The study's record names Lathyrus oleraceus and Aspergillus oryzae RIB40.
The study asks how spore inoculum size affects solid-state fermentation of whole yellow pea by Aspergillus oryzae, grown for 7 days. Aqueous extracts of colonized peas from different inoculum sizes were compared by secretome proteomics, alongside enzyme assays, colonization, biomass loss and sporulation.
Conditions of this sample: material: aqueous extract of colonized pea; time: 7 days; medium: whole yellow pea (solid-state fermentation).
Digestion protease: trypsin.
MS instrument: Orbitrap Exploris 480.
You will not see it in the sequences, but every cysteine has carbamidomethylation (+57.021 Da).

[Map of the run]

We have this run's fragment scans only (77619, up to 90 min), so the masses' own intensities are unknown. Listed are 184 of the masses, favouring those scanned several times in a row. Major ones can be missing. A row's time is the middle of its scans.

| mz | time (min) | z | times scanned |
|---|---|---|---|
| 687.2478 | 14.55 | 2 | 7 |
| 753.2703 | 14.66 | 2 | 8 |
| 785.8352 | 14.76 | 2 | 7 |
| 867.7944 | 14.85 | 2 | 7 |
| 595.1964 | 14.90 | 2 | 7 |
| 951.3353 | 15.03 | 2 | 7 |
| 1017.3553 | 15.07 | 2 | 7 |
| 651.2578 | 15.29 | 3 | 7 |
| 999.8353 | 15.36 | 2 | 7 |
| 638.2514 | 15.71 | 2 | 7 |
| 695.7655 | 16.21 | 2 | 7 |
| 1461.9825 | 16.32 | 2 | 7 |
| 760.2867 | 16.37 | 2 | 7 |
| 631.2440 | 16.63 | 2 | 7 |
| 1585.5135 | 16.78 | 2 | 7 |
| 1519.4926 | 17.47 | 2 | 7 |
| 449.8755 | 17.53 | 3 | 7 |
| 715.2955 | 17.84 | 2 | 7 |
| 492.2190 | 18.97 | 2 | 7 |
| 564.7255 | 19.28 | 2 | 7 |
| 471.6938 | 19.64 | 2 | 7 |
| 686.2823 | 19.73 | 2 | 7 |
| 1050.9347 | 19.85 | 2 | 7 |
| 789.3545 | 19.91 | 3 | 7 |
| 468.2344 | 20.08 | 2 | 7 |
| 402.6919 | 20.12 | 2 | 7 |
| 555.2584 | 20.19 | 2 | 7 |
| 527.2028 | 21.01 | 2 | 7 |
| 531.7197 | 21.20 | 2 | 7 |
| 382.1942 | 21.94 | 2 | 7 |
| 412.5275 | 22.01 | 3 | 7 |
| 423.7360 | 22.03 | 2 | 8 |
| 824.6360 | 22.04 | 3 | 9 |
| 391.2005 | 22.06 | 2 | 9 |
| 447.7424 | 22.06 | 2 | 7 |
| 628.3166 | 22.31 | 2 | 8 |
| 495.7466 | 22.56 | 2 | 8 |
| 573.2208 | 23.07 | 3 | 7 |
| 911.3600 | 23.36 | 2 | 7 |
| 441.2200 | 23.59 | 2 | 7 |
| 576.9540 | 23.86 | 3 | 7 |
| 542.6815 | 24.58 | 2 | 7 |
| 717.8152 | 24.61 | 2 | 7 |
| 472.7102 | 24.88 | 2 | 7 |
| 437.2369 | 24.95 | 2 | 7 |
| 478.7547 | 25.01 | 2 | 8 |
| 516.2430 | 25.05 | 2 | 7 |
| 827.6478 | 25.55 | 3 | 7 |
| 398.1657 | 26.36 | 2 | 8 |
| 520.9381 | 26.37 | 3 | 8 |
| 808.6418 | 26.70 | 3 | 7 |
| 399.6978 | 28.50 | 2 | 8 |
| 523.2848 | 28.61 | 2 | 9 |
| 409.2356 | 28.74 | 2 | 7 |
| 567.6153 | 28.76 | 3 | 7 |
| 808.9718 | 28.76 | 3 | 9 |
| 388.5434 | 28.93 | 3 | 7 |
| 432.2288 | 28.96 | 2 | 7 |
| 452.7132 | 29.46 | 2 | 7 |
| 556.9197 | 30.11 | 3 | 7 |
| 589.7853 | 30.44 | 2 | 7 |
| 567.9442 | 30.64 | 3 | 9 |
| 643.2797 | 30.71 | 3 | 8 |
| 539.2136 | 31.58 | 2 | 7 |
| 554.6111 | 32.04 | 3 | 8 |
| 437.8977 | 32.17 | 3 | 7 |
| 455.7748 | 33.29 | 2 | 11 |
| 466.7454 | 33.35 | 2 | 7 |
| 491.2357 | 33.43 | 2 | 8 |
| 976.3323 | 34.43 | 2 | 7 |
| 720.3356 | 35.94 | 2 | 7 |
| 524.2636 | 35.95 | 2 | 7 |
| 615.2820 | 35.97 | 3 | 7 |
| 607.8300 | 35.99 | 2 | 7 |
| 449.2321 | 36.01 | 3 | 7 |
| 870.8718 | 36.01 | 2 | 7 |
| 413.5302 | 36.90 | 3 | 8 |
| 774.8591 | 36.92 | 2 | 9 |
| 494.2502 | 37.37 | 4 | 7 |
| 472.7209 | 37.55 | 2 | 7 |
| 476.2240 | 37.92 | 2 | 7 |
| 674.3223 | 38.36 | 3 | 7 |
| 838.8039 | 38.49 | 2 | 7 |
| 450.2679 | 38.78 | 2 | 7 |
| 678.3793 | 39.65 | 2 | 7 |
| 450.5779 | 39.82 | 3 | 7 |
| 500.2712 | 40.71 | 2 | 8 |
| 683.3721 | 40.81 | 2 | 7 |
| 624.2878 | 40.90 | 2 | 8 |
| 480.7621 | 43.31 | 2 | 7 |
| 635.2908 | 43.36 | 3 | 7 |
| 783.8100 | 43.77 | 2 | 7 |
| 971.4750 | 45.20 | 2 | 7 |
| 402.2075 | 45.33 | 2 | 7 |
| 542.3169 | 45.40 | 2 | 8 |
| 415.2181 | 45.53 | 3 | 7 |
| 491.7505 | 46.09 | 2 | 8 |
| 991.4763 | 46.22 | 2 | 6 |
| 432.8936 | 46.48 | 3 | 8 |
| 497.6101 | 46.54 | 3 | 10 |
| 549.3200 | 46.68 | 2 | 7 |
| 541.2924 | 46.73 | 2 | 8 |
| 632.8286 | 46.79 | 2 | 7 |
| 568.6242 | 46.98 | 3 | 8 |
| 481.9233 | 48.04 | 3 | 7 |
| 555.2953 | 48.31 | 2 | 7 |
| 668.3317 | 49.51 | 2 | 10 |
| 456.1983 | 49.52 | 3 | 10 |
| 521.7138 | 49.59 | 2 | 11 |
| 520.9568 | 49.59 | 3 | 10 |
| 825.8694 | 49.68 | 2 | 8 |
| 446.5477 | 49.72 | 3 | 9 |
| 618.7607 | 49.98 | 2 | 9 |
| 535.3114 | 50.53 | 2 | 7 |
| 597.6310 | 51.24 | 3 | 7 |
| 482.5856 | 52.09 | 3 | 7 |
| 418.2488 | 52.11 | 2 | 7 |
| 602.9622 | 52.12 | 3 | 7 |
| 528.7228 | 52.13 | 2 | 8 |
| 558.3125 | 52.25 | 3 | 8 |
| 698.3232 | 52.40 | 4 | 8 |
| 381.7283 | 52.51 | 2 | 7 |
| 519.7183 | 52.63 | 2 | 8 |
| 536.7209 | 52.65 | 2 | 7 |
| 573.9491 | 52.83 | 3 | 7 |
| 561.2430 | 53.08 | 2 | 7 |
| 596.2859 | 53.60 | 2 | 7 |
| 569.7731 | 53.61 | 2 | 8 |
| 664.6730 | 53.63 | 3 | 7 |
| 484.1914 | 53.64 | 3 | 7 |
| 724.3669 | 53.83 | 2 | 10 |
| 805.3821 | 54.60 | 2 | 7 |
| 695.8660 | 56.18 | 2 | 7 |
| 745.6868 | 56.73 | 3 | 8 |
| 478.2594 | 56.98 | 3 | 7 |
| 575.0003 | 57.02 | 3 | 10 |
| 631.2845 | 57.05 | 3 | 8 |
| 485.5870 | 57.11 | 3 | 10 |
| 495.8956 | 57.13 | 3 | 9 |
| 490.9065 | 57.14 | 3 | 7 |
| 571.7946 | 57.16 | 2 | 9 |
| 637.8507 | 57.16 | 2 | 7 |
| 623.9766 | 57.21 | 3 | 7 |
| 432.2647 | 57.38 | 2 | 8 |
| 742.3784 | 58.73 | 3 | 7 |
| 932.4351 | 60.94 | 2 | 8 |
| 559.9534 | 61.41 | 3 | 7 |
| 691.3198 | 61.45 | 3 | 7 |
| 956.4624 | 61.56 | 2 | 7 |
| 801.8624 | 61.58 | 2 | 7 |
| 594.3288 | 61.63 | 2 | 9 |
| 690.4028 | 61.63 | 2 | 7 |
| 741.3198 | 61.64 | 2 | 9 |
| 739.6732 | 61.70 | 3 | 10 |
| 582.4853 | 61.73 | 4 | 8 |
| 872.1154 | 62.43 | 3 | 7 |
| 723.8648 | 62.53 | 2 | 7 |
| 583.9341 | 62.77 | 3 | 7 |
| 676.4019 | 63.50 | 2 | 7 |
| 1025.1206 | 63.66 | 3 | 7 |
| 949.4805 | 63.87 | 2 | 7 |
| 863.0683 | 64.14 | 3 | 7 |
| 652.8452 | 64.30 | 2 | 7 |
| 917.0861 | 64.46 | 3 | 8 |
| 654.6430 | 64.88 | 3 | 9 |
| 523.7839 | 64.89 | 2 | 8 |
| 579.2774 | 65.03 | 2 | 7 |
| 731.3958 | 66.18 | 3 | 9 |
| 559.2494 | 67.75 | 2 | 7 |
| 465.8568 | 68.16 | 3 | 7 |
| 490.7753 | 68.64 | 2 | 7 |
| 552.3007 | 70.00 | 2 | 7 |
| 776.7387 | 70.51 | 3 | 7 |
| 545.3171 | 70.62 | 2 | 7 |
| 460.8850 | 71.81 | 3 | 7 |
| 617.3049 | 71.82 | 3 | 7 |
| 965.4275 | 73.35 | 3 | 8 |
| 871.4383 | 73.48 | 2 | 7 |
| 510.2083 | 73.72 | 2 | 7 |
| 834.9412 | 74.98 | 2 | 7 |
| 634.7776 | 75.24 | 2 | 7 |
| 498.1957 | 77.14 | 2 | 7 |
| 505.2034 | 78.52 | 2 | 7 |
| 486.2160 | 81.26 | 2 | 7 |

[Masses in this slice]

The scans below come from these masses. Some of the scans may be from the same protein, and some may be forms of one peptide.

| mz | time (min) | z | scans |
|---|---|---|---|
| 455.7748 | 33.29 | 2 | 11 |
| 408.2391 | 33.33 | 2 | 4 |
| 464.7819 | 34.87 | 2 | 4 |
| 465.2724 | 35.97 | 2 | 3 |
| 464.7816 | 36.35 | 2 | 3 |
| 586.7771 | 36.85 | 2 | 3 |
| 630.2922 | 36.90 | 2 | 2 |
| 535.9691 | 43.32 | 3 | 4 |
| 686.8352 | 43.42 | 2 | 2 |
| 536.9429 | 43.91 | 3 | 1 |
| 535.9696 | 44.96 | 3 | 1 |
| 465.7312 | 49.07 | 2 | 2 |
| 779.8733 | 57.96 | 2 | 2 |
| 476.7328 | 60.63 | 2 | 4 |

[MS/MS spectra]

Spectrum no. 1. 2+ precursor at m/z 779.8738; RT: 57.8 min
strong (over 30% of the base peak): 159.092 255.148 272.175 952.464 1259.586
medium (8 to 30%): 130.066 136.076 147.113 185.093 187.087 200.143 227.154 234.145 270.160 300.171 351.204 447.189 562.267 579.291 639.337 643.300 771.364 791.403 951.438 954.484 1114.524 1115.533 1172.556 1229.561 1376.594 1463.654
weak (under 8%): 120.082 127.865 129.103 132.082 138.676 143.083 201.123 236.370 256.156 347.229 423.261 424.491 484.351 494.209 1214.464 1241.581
Labelled peaks: 952.46 [y(8)] | 272.18 [a(2)] | 1259.59 [y(11)] | 159.09 [immonium W] | 136.08 [immonium Y] | 1172.56 [y(10)] | 300.17 [b(2)] | 643.30 [internal-PTDSEL] | 1115.53 [y(9)] | 639.34 [y(5)] | 771.36 [precursor-NH3^2+] | 147.11 [y(1)] | 129.10 [y(1)-H2O] | 201.12 [internal-LS] | 423.26 [y(3)] | 1241.58 [y(11)-H2O]
Call: WLSGYPTDSELYK
Estimated confidence: high

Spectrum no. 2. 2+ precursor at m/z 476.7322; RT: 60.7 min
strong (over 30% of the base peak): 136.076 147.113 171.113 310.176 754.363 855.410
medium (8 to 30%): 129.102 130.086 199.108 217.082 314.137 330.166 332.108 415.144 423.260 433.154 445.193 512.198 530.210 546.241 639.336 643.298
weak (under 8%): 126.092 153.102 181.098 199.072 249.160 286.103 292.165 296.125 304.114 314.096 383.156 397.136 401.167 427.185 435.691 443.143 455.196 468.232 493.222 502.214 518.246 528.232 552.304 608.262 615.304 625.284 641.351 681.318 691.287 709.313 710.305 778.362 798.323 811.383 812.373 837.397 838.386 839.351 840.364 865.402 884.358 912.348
Relative to scan 1, the neutral mass is about 606.28 Da lighter. Recurring here: that scan's y(1), y(3) and y(5).
Labelled peaks: 855.41 [y(7)] | 754.36 [y(6)] | 171.11 [a(2)] | 310.18 [y(2)] | 147.11 [y(1)] | 136.08 [immonium Y] | 129.10 [y(1)-H2O] | 639.34 [y(5)] | 130.09 [y(1)-NH3] | 199.11 [b(2)] | 530.21 [b(5)] | 423.26 [y(3)] | 433.15 [internal-TDSE] | 332.11 [internal-DSE] | 643.30 [b(6)] | 314.14 [b(3)] | 217.08 [internal-TD] | 330.17 [internal-SEL] | 445.19 [internal-DSEL] | 512.20 [b(5)-H2O] | 837.40 [y(7)-H2O] | 296.13 [b(3)-H2O] | 552.30 [y(4)] | 838.39 [y(7)-NH3] | 401.17 [b(4)] | 625.28 [b(6)-H2O] | 502.21 [a(5)] | 292.17 [y(2)-H2O] | 304.11 [internal-TDS] | 181.10 [b(2)-H2O] | 286.10 [internal-TDS-H2O] | 383.16 [b(4)-H2O] | 199.07 [internal-TD-H2O]
Call: PTDSELYK
Estimated confidence: high

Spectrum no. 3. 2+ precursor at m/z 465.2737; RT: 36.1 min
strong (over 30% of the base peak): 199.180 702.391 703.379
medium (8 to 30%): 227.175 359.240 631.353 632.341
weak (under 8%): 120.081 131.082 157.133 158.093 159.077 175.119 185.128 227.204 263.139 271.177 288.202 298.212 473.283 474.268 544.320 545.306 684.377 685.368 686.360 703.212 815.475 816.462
Labelled peaks: 703.38 [y(7)] | 199.18 [a(2)] | 227.18 [b(2)] | 632.34 [y(6)] | 359.24 [y(3)] | 816.46 [y(8)] | 175.12 [y(1)] | 545.31 [y(5)] | 685.37 [y(7)-H2O] | 474.27 [y(4)] | 298.21 [b(3)] | 185.13 [internal-IA] | 686.36 [y(7)-NH3] | 159.08 [internal-AS] | 271.18 [y(2)-NH3] | 157.13 [internal-IA-CO] | 288.20 [y(2)] | 131.08 [internal-AS-CO] | 158.09 [y(1)-NH3]
Call: LIASAN[Deamidated]AIR
Estimated confidence: fairly high

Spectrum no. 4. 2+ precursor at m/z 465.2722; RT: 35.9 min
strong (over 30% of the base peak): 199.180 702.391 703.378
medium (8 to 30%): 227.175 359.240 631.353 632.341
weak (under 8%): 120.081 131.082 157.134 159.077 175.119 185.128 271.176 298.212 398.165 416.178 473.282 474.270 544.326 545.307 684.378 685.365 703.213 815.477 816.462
Same precursor as scan 3 and at about the same time. The peaks in common include scan 3's b(3), y(1), y(3), y(4), y(5), y(6), y(7) and y(8).
Labelled peaks: 703.38 [y(7)] | 199.18 [a(2)] | 227.18 [b(2)] | 632.34 [y(6)] | 359.24 [y(3)] | 816.46 [y(8)] | 175.12 [y(1)] | 545.31 [y(5)] | 685.37 [y(7)-H2O] | 474.27 [y(4)] | 185.13 [internal-IA] | 157.13 [internal-IA-CO] | 159.08 [internal-AS] | 131.08 [internal-AS-CO] | 298.21 [b(3)] | 271.18 [y(2)-NH3]
Call: LIASAN[Deamidated]AIR
Estimated confidence: high

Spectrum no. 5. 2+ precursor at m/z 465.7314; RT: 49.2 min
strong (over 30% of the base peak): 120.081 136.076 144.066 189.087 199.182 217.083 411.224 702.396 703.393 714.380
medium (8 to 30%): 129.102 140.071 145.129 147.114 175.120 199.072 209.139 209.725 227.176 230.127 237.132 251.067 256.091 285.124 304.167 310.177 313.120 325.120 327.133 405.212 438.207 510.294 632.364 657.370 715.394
Labelled peaks: 714.38 [y(6)] | 189.09 [a(2)] | 120.08 [immonium F] | 411.22 [y(3)] | 217.08 [b(2)] | 136.08 [immonium Y] | 510.29 [y(4)] | 657.37 [y(5)] | 147.11 [y(1)] | 310.18 [y(2)] | 256.09 [b(3)-H2O] | 199.07 [b(2)-H2O] | 304.17 [internal-GFV] | 129.10 [y(1)-H2O] | 405.21 [internal-TGFV]
Call: DTGFVTYK
Estimated confidence: high

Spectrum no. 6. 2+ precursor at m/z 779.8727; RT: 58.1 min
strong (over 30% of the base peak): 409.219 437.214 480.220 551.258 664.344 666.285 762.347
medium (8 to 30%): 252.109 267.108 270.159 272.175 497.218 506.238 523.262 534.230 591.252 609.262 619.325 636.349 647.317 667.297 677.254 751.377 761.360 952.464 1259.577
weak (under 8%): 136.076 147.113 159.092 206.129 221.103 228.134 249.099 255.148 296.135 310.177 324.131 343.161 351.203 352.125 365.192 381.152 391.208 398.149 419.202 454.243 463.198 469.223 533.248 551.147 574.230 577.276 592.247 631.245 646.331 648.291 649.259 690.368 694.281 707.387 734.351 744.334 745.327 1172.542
Labelled peaks: 952.46 [y(8)] | 1259.58 [y(11)] | 272.18 [a(2)] | 419.20 [y(7)-H2O^2+] | 159.09 [immonium W] | 136.08 [immonium Y] | 147.11 [y(1)] | 1172.54 [y(10)] | 310.18 [y(2)]
Call: WLSGYPTDSELYK
Estimated confidence: low

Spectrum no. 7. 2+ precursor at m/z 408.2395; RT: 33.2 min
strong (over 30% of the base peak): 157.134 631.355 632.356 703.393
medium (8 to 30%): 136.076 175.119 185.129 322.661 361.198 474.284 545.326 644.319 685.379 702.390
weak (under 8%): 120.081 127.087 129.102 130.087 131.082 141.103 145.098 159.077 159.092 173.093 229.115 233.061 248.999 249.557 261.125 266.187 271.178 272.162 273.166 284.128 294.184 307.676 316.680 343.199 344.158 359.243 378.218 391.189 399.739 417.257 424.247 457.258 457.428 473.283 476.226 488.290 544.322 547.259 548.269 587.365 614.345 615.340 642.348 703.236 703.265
Against scan 4, the neutral mass is about 114.07 Da lighter. Shared peaks include that scan's y(1) and y(3). Shifted by that mass: scan 4's y(8) to 702.39 (y(7) here).
Labelled peaks: 157.13 [a(2)] | 631.36 [y(6)] | 185.13 [b(2)] | 702.39 [y(7)] | 175.12 [y(1)] | 473.28 [y(4)] | 544.32 [y(5)] | 344.16 [internal-ASAN] | 359.24 [y(3)] | 271.18 [y(2)-NH3] | 343.20 [b(4)] | 272.16 [b(3)]
Call: IASANAIR
Estimated confidence: high

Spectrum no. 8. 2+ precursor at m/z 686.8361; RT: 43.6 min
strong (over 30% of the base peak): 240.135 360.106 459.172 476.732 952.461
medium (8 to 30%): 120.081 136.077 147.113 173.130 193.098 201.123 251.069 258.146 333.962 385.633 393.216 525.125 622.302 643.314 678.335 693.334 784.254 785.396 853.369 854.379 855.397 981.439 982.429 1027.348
Labelled peaks: 952.46 [y(8)] | 240.14 [b(3)-H2O] | 476.73 [y(8)^2+] | 136.08 [immonium Y] | 678.34 [precursor-NH3^2+] | 201.12 [b(2)] | 622.30 [y(5)-NH3] | 258.15 [b(3)] | 173.13 [a(2)] | 855.40 [y(7)] | 147.11 [y(1)]
Call: LSGYPTDSELYK
Estimated confidence: fairly high

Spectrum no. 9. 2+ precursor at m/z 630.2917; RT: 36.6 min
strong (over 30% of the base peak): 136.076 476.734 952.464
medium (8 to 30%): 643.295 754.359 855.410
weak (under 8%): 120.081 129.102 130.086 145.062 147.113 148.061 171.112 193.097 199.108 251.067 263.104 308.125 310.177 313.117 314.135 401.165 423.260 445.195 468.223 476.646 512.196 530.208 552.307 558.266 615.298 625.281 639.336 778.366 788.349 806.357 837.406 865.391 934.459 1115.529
Relative to scan 8, the neutral mass is about 113.09 Da lighter. Shared peaks include that scan's y(1), y(7), y(8) and y(8)^2+. Moved by the same mass: scan 8's b(3) to 145.06 (b(2) here).
Labelled peaks: 136.08 [immonium Y] | 952.46 [y(8)] | 476.73 [y(8)^2+] | 855.41 [y(7)] | 754.36 [y(6)] | 643.30 [internal-PTDSEL] | 639.34 [y(5)] | 308.13 [b(3)] | 147.11 [y(1)] | 530.21 [internal-PTDSE] | 310.18 [y(2)] | 934.46 [y(8)-H2O] | 129.10 [y(1)-H2O] | 558.27 [y(9)^2+] | 171.11 [internal-PT-CO] | 314.14 [internal-PTD] | 199.11 [internal-PT] | 130.09 [y(1)-NH3] | 145.06 [b(2)] | 423.26 [y(3)] | 401.17 [internal-PTDS] | 1115.53 [y(9)] | 837.41 [y(7)-H2O] | 552.31 [y(4)] | 468.22 [y(8)-NH3^2+] | 445.20 [internal-DSEL]
Call: SGYPTDSELYK
Estimated confidence: high

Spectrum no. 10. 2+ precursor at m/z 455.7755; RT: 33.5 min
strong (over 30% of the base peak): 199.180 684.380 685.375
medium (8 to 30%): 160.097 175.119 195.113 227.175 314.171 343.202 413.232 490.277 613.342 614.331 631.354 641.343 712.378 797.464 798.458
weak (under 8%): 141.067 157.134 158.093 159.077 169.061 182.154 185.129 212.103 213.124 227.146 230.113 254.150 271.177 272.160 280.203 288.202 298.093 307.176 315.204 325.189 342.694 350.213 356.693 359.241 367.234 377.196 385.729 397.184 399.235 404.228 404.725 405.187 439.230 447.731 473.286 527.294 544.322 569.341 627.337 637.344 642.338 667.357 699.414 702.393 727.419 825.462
Labelled peaks: 684.38 [y(7)] | 199.18 [a(2)] | 175.12 [y(1)] | 227.18 [b(2)] | 797.46 [y(8)] | 613.34 [y(6)] | 473.29 [y(4)] | 212.10 [internal-AS[Dehydrated]A] | 667.36 [y(7)-NH3] | 359.24 [y(3)] | 399.24 [y(8)^2+] | 185.13 [internal-IA] | 544.32 [y(5)] | 325.19 [internal-IAS[Dehydrated]A] | 342.69 [y(7)^2+] | 288.20 [y(2)] | 158.09 [y(1)-NH3] | 157.13 [internal-IA-CO] | 271.18 [y(2)-NH3] | 527.29 [y(5)-NH3] | 254.15 [internal-IAS[Dehydrated]] | 307.18 [y(6)^2+] | 367.23 [b(4)] | 280.20 [b(3)-H2O] | 141.07 [internal-AS[Dehydrated]]
Call: LIAS[Dehydrated]ANAIR
Estimated confidence: very low

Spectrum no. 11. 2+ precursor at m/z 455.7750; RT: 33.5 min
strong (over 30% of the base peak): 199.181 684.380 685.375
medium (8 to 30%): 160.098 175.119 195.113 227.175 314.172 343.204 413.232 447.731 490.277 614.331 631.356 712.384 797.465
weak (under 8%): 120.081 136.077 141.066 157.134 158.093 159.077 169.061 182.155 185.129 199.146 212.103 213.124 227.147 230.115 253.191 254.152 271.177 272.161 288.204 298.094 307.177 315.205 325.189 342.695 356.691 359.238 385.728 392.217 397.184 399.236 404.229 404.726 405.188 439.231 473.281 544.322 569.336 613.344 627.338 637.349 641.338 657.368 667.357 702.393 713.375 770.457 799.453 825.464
Relative to scan 4, the neutral mass is about 18.99 Da lighter. The peaks in common include scan 4's b(2), y(1) and y(3). Shifted by that mass: that scan's y(6) to 613.34, y(7) to 684.38, y(8) to 797.47.
Labelled peaks: 684.38 [y(7)] | 199.18 [a(2)] | 227.18 [b(2)] | 175.12 [y(1)] | 797.47 [y(8)] | 613.34 [y(6)] | 359.24 [y(3)] | 212.10 [internal-AS[Dehydrated]A] | 325.19 [internal-IAS[Dehydrated]A] | 544.32 [y(5)] | 667.36 [y(7)-NH3] | 342.70 [y(7)^2+] | 473.28 [y(4)] | 185.13 [internal-IA] | 288.20 [y(2)] | 254.15 [internal-IAS[Dehydrated]] | 399.24 [y(8)^2+] | 271.18 [y(2)-NH3] | 158.09 [y(1)-NH3] | 157.13 [internal-IA-CO] | 141.07 [internal-AS[Dehydrated]] | 307.18 [y(6)^2+]
Call: LIAS[Dehydrated]ANAIR
Estimated confidence: medium

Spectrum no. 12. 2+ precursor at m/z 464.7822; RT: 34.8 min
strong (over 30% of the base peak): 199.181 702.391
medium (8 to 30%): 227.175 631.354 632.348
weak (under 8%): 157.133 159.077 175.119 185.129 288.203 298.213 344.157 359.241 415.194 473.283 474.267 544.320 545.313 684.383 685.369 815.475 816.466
Against scan 4, this peptide measures about 0.98 Da lighter. Recurring here: that scan's b(2), b(3), y(1) and y(3). Shifted by that mass: scan 4's y(4) to 473.28, y(5) to 544.32, y(6) to 631.35, y(7) to 702.39, y(8) to 815.48.
Labelled peaks: 702.39 [y(7)] | 199.18 [a(2)] | 227.18 [b(2)] | 631.35 [y(6)] | 815.48 [y(8)] | 544.32 [y(5)] | 175.12 [y(1)] | 473.28 [y(4)] | 685.37 [y(7)-NH3] | 359.24 [y(3)] | 684.38 [y(7)-H2O] | 298.21 [b(3)] | 185.13 [internal-IA] | 157.13 [internal-IA-CO] | 159.08 [internal-AS] | 344.16 [internal-ASAN] | 288.20 [y(2)]
Call: LIASANAIR
Estimated confidence: high

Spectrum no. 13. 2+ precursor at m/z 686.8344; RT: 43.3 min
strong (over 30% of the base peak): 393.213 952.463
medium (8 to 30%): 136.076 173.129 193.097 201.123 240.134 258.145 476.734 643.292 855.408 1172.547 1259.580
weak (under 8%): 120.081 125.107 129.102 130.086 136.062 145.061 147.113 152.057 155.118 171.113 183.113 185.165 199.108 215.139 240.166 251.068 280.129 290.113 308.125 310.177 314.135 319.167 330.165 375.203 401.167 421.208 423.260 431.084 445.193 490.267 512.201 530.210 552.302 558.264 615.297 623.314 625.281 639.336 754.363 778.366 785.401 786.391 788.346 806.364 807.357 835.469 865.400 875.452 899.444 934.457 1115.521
Same precursor as scan 8 and at about the same time. The peaks in common include scan 8's b(2), b(3), y(1), y(7), y(8) and y(8)^2+.
Labelled peaks: 952.46 [y(8)] | 393.21 [a(4)] | 240.13 [b(3)-H2O] | 136.08 [immonium Y] | 476.73 [y(8)^2+] | 201.12 [b(2)] | 1172.55 [y(10)] | 258.15 [b(3)] | 173.13 [a(2)] | 1259.58 [y(11)] | 643.29 [internal-PTDSEL] | 855.41 [y(7)] | 530.21 [internal-PTDSE] | 639.34 [y(5)] | 754.36 [y(6)] | 147.11 [y(1)] | 183.11 [b(2)-H2O] | 314.14 [internal-PTD] | 934.46 [y(8)-H2O] | 423.26 [y(3)] | 308.13 [internal-SGY] | 421.21 [b(4)] | 1115.52 [y(9)] | 558.26 [y(9)^2+] | 310.18 [y(2)] | 129.10 [y(1)-H2O] | 130.09 [y(1)-NH3] | 290.11 [internal-SGY-H2O] | 171.11 [internal-PT-CO] | 199.11 [internal-PT] | 552.30 [y(4)] | 445.19 [internal-DSEL] | 401.17 [internal-PTDS] | 330.17 [internal-SEL] | 145.06 [internal-SG]
Call: LSGYPTDSELYK
Estimated confidence: high

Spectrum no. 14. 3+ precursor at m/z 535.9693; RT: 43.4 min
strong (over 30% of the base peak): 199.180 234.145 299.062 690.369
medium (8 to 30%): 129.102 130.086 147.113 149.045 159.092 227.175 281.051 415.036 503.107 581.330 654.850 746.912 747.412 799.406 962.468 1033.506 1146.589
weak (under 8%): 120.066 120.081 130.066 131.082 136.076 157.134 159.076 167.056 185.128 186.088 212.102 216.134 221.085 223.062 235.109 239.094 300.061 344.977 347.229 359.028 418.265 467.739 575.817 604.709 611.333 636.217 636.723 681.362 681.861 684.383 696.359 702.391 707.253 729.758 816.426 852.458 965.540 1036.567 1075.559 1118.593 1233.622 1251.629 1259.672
Compared with scan 12, this peptide measures about 677.34 Da heavier. Shared peaks include that scan's b(2). Moved by the same mass: scan 12's y(1) to 852.46 (y(7) here), y(2) to 965.54 (y(8) here).
Labelled peaks: 690.37 [y(13)^2+] | 199.18 [a(2)] | 234.15 [y(2)] | 227.18 [b(2)] | 654.85 [y(12)^2+] | 129.10 [y(1)-H2O] | 147.11 [y(1)] | 581.33 [y(5)] | 747.41 [y(14)^2+ isotope] | 746.91 [y(14)^2+] | 130.09 [y(1)-NH3] | 216.13 [y(2)-H2O] | 681.86 [y(13)-NH3^2+] | 681.36 [y(13)-H2O^2+] | 611.33 [y(11)^2+] | 347.23 [y(3)] | 418.27 [y(4)] | 159.08 [internal-AS] | 136.08 [immonium Y] | 157.13 [internal-IA-CO] | 696.36 [y(6)] | 965.54 [y(8)] | 235.11 [internal-YA] | 575.82 [y(10)^2+] | 186.09 [internal-AN] | 131.08 [internal-AS-CO] | 1259.67 [b(12)] | 185.13 [internal-IA] | 852.46 [y(7)]
Call: LIASANAIRN[Deamidated]YAISK
Estimated confidence: high

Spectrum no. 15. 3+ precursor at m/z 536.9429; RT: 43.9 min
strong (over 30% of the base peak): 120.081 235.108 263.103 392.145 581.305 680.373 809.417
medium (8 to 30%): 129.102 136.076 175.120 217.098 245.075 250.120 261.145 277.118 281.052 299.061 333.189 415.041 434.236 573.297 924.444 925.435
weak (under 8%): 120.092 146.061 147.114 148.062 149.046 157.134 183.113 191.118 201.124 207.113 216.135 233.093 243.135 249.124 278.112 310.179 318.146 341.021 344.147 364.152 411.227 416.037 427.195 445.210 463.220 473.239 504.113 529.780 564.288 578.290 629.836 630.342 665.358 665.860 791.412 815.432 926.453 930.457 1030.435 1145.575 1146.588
Labelled peaks: 120.08 [immonium F] | 136.08 [immonium Y] | 250.12 [a(2)] | 129.10 [y(1)-H2O] | 573.30 [y(10)^2+] | 665.86 [y(12)^2+ isotope] | 665.36 [y(12)^2+] | 147.11 [y(1)] | 815.43 [y(7)] | 930.46 [y(8)] | 445.21 [b(4)-NH3] | 310.18 [y(2)] | 1146.59 [y(10) isotope] | 1145.58 [y(10)] | 630.34 [y(11)^2+ isotope] | 411.23 [y(3)] | 278.11 [b(2)] | 629.84 [y(11)^2+] | 529.78 [y(9)^2+] | 564.29 [y(10)-H2O^2+]
Call: NYAISKDTGFVTYK isolated at M+2
Estimated confidence: fairly high

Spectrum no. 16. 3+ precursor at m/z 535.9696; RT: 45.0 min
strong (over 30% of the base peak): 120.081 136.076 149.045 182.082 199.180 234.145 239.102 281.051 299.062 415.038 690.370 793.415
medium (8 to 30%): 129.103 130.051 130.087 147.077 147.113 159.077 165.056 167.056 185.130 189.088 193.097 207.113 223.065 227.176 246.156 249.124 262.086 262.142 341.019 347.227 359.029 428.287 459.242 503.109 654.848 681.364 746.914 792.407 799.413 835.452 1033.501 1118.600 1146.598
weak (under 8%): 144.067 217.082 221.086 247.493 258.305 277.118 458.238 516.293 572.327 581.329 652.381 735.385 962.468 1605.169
The same precursor as scan 14, but 2 min later. Recurring here: that scan's b(2), y(1), y(2), y(3), y(5), y(12)^2+, y(13)^2+ and y(14)^2+.
Labelled peaks: 690.37 [y(13)^2+] | 199.18 [a(2)] | 136.08 [immonium Y] | 234.15 [y(2)] | 227.18 [b(2)] | 129.10 [y(1)-H2O] | 654.85 [y(12)^2+] | 147.11 [y(1)] | 746.91 [y(14)^2+] | 130.09 [y(1)-NH3] | 681.36 [y(13)-H2O^2+] | 347.23 [y(3)] | 581.33 [y(5)]
Call: LIASANAIRN[Deamidated]YAISK
Estimated confidence: medium
Alternative assignments: LIASAN[Deamidated]AIRNYAISK (very low)
These differ only in where the modification sits.

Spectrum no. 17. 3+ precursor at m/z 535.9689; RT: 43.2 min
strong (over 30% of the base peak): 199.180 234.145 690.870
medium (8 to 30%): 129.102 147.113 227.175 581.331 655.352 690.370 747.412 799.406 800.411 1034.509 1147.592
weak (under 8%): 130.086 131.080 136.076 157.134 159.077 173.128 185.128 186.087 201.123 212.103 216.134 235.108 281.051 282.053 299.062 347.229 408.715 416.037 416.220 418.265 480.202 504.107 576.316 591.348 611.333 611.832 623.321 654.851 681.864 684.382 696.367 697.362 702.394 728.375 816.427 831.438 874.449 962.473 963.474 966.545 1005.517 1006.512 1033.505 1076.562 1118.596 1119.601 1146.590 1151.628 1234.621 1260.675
The same precursor as scan 14 and at about the same time. Shared peaks include scan 14's y(1), y(2), y(3), y(4), y(5), y(11)^2+, y(12)^2+ and y(13)^2+.
Labelled peaks: 199.18 [a(2)] | 234.15 [y(2)] | 227.18 [b(2)] | 690.37 [y(13)^2+] | 147.11 [y(1)] | 129.10 [y(1)-H2O] | 581.33 [y(5)] | 216.13 [y(2)-H2O] | 681.86 [y(13)-NH3^2+] | 130.09 [y(1)-NH3] | 654.85 [y(12)^2+] | 347.23 [y(3)] | 136.08 [immonium Y] | 418.27 [y(4)] | 611.33 [y(11)^2+] | 201.12 [y(4)-NH3^2+]
Call: LIASANAIRN[Deamidated]YAISK
Estimated confidence: fairly high
Alternative assignments: LIASAN[Deamidated]AIRNYAISK (very low)
These differ only in where the modification sits.

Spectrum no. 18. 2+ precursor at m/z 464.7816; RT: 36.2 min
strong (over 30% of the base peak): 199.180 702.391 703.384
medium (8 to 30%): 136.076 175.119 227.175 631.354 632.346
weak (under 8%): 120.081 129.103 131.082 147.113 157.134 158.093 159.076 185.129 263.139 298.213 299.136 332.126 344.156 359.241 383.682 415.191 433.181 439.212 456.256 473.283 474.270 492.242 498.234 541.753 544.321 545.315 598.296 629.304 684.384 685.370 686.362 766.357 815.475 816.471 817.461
Same precursor as scan 12. Shared peaks include that scan's b(3), y(1), y(3), y(4), y(5), y(6), y(7) and y(8).
Labelled peaks: 702.39 [y(7)] | 199.18 [a(2)] | 227.18 [b(2)] | 631.35 [y(6)] | 175.12 [y(1)] | 815.48 [y(8)] | 544.32 [y(5)] | 359.24 [y(3)] | 685.37 [y(7)-NH3] | 473.28 [y(4)] | 684.38 [y(7)-H2O] | 298.21 [b(3)] | 185.13 [internal-IA] | 159.08 [internal-AS] | 157.13 [internal-IA-CO] | 456.26 [y(4)-NH3] | 158.09 [y(1)-NH3] | 344.16 [internal-ASAN] | 131.08 [internal-AS-CO]
Call: LIASANAIR
Estimated confidence: high

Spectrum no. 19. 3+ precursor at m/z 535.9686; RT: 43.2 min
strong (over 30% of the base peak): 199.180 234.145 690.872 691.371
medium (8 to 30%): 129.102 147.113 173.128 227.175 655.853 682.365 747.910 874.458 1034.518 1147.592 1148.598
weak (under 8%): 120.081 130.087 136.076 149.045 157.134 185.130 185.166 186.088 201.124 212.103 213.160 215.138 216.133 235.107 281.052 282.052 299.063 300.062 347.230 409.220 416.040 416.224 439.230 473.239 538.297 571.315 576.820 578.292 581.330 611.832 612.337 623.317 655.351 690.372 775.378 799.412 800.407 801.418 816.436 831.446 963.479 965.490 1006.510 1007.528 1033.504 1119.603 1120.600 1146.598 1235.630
Same precursor as scan 17 and at about the same time. A modification may sit on another residue here, which would move the fragments between the two sites. Recurring here: scan 17's b(2), y(1), y(2), y(3), y(5) and y(13)^2+.
Labelled peaks: 199.18 [a(2)] | 234.15 [y(2)] | 227.18 [b(2)] | 129.10 [y(1)-H2O] | 147.11 [y(1)] | 130.09 [y(1)-NH3] | 216.13 [y(2)-H2O] | 581.33 [y(5)] | 690.37 [y(13)^2+] | 201.12 [y(4)-NH3^2+] | 136.08 [immonium Y] | 347.23 [y(3)] | 571.32 [b(6)]
Call: LIASAN[Deamidated]AIRNYAISK
Estimated confidence: low
Alternative assignments: LIASANAIRN[Deamidated]YAISK (very low)
These differ only in where the modification sits.

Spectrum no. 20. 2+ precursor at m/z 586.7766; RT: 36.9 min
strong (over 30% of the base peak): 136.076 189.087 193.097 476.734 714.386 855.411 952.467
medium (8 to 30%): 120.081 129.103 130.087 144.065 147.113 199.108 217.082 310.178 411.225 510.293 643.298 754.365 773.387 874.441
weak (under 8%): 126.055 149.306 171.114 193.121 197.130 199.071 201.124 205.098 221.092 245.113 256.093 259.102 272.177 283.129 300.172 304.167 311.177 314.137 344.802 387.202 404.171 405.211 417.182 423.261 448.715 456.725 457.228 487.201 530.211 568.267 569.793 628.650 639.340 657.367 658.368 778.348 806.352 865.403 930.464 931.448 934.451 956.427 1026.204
Compared with scan 9, the neutral mass is about 87.03 Da lighter. Shared peaks include that scan's y(1), y(2), y(3), y(5), y(6), y(7), y(8) and y(8)^2+. Moved by the same mass: scan 9's b(3) to 221.09 (b(2) here).
Labelled peaks: 476.73 [y(8)^2+] | 193.10 [a(2)] | 855.41 [y(7)] | 952.47 [y(8)] | 136.08 [immonium Y] | 189.09 [internal-TD-CO] | 754.37 [y(6)] | 147.11 [y(1)] | 217.08 [internal-TD] | 310.18 [y(2)] | 199.11 [internal-PT] | 643.30 [internal-PTDSEL] | 129.10 [y(1)-H2O] | 130.09 [y(1)-NH3] | 530.21 [internal-PTDSE] | 639.34 [y(5)] | 199.07 [internal-TD-H2O] | 171.11 [internal-PT-CO] | 314.14 [internal-PTD] | 221.09 [b(2)] | 934.45 [y(8)-H2O] | 423.26 [y(3)]
Call: GYPTDSELYK
Estimated confidence: high

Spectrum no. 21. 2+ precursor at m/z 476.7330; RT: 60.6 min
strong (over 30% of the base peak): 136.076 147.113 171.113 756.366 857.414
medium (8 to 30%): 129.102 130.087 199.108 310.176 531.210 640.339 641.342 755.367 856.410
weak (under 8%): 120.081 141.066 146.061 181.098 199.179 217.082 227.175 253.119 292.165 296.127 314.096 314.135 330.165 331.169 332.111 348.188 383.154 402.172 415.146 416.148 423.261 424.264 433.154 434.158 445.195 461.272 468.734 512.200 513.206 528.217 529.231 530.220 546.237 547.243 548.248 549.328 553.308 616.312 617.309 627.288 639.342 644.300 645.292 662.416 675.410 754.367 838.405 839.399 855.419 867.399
The same precursor as scan 2 and at about the same time. The peaks in common include that scan's b(2), b(3), y(1), y(2), y(3), y(5), y(6) and y(7).
Labelled peaks: 136.08 [immonium Y] | 147.11 [y(1)] | 171.11 [a(2)] | 129.10 [y(1)-H2O] | 310.18 [y(2)] | 130.09 [y(1)-NH3] | 199.11 [b(2)] | 332.11 [internal-DSE] | 314.14 [b(3)] | 423.26 [y(3)] | 754.37 [y(6)] | 639.34 [y(5)] | 330.17 [internal-SEL] | 445.20 [internal-DSEL] | 181.10 [b(2)-H2O] | 296.13 [b(3)-H2O] | 512.20 [b(5)-H2O] | 292.17 [y(2)-H2O] | 383.15 [b(4)-H2O] | 855.42 [y(7)]
Call: PTDSELYK
Estimated confidence: high

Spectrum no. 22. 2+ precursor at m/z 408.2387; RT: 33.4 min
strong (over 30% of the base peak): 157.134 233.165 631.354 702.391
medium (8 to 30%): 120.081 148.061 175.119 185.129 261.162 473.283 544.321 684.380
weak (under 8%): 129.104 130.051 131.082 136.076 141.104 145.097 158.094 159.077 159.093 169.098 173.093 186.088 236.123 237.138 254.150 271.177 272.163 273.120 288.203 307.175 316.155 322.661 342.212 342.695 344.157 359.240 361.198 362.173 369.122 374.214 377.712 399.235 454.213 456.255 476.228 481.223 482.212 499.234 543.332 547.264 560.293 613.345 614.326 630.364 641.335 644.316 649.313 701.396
Same precursor as scan 7 and at about the same time. Shared peaks include that scan's b(2), b(3), y(1), y(3), y(4), y(5), y(6) and y(7).
Labelled peaks: 631.35 [y(6)] | 702.39 [y(7)] | 157.13 [a(2)] | 185.13 [b(2)] | 473.28 [y(4)] | 544.32 [y(5)] | 175.12 [y(1)] | 684.38 [y(7)-H2O] | 159.08 [internal-AS] | 272.16 [b(3)] | 131.08 [internal-AS-CO] | 344.16 [internal-ASAN] | 359.24 [y(3)] | 307.18 [y(6)-H2O^2+] | 342.70 [y(7)-H2O^2+] | 614.33 [y(6)-NH3] | 254.15 [b(3)-H2O] | 456.26 [y(4)-NH3] | 288.20 [y(2)] | 271.18 [y(2)-NH3] | 158.09 [y(1)-NH3] | 613.35 [y(6)-H2O] | 273.12 [internal-SAN] | 342.21 [y(3)-NH3] | 399.24 [precursor-H2O^2+] | 186.09 [internal-AN]
Call: IASANAIR
Estimated confidence: high

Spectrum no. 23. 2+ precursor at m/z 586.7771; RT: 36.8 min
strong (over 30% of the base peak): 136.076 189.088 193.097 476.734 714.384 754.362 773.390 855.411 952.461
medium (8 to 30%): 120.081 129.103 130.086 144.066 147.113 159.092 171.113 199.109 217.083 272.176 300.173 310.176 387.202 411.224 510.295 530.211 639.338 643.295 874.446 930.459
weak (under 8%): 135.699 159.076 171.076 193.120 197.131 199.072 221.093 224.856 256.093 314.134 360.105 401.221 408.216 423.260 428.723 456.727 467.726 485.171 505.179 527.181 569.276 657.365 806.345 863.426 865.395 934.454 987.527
Same precursor as scan 20 and at about the same time. Recurring here: scan 20's y(1), y(2), y(3), y(5), y(6), y(7), y(8) and y(8)^2+.
Labelled peaks: 476.73 [y(8)^2+] | 193.10 [a(2)] | 855.41 [y(7)] | 952.46 [y(8)] | 189.09 [internal-TD-CO] | 136.08 [immonium Y] | 754.36 [y(6)] | 147.11 [y(1)] | 171.11 [internal-PT-CO] | 217.08 [internal-TD] | 129.10 [y(1)-H2O] | 199.11 [internal-PT] | 310.18 [y(2)] | 530.21 [internal-PTDSE] | 639.34 [y(5)] | 643.30 [internal-PTDSEL] | 130.09 [y(1)-NH3] | 221.09 [b(2)] | 423.26 [y(3)] | 467.73 [y(8)-H2O^2+] | 199.07 [internal-TD-H2O] | 314.13 [internal-PTD] | 934.45 [y(8)-H2O]
Call: GYPTDSELYK
Estimated confidence: high

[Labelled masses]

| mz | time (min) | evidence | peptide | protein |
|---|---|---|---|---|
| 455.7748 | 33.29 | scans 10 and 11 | LIAS[Dehydrated]ANAIR (uncertain) | amy3 (or a close relative), if the peptide is right |
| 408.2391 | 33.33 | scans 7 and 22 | IASANAIR | amy3 (or a close relative) |
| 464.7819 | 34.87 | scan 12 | LIASANAIR | amy3 (or a close relative) |
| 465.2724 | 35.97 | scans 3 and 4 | LIASAN[Deamidated]AIR | amy3 (or a close relative) |
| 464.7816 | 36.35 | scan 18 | LIASANAIR | amy3 (or a close relative) |
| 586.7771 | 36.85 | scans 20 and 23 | GYPTDSELYK | amy3 (or a close relative) |
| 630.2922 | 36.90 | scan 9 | SGYPTDSELYK | amy3 (or a close relative) |
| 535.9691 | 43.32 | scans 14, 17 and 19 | LIASANAIRN[Deamidated]YAISK | amy3 (or a close relative) |
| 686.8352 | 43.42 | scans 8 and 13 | LSGYPTDSELYK | amy3 (or a close relative) |
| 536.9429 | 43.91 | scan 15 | NYAISKDTGFVTYK isolated at M+2 | amy3 (or a close relative) |
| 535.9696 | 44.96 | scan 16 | LIASANAIRN[Deamidated]YAISK (site uncertain) | amy3 (or a close relative) |
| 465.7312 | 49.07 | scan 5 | DTGFVTYK | amy3 (or a close relative) |
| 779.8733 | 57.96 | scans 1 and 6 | WLSGYPTDSELYK | amy3 (or a close relative) |
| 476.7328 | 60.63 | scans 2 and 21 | PTDSELYK | amy3 (or a close relative) |

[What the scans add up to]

- Scans 1, 2, 3, 4, 5, 7, 8, 9, 12, 13, 14, 15, 16, 17, 18, 19, 20, 21, 22 and 23: 10 peptides of Alpha-amylase A type-3 (amy3, P0C1B4). These scans cover residues 369-404 of its 499 residues. Each could also come from a close relative. Scans 6, 10 and 11 may belong here too.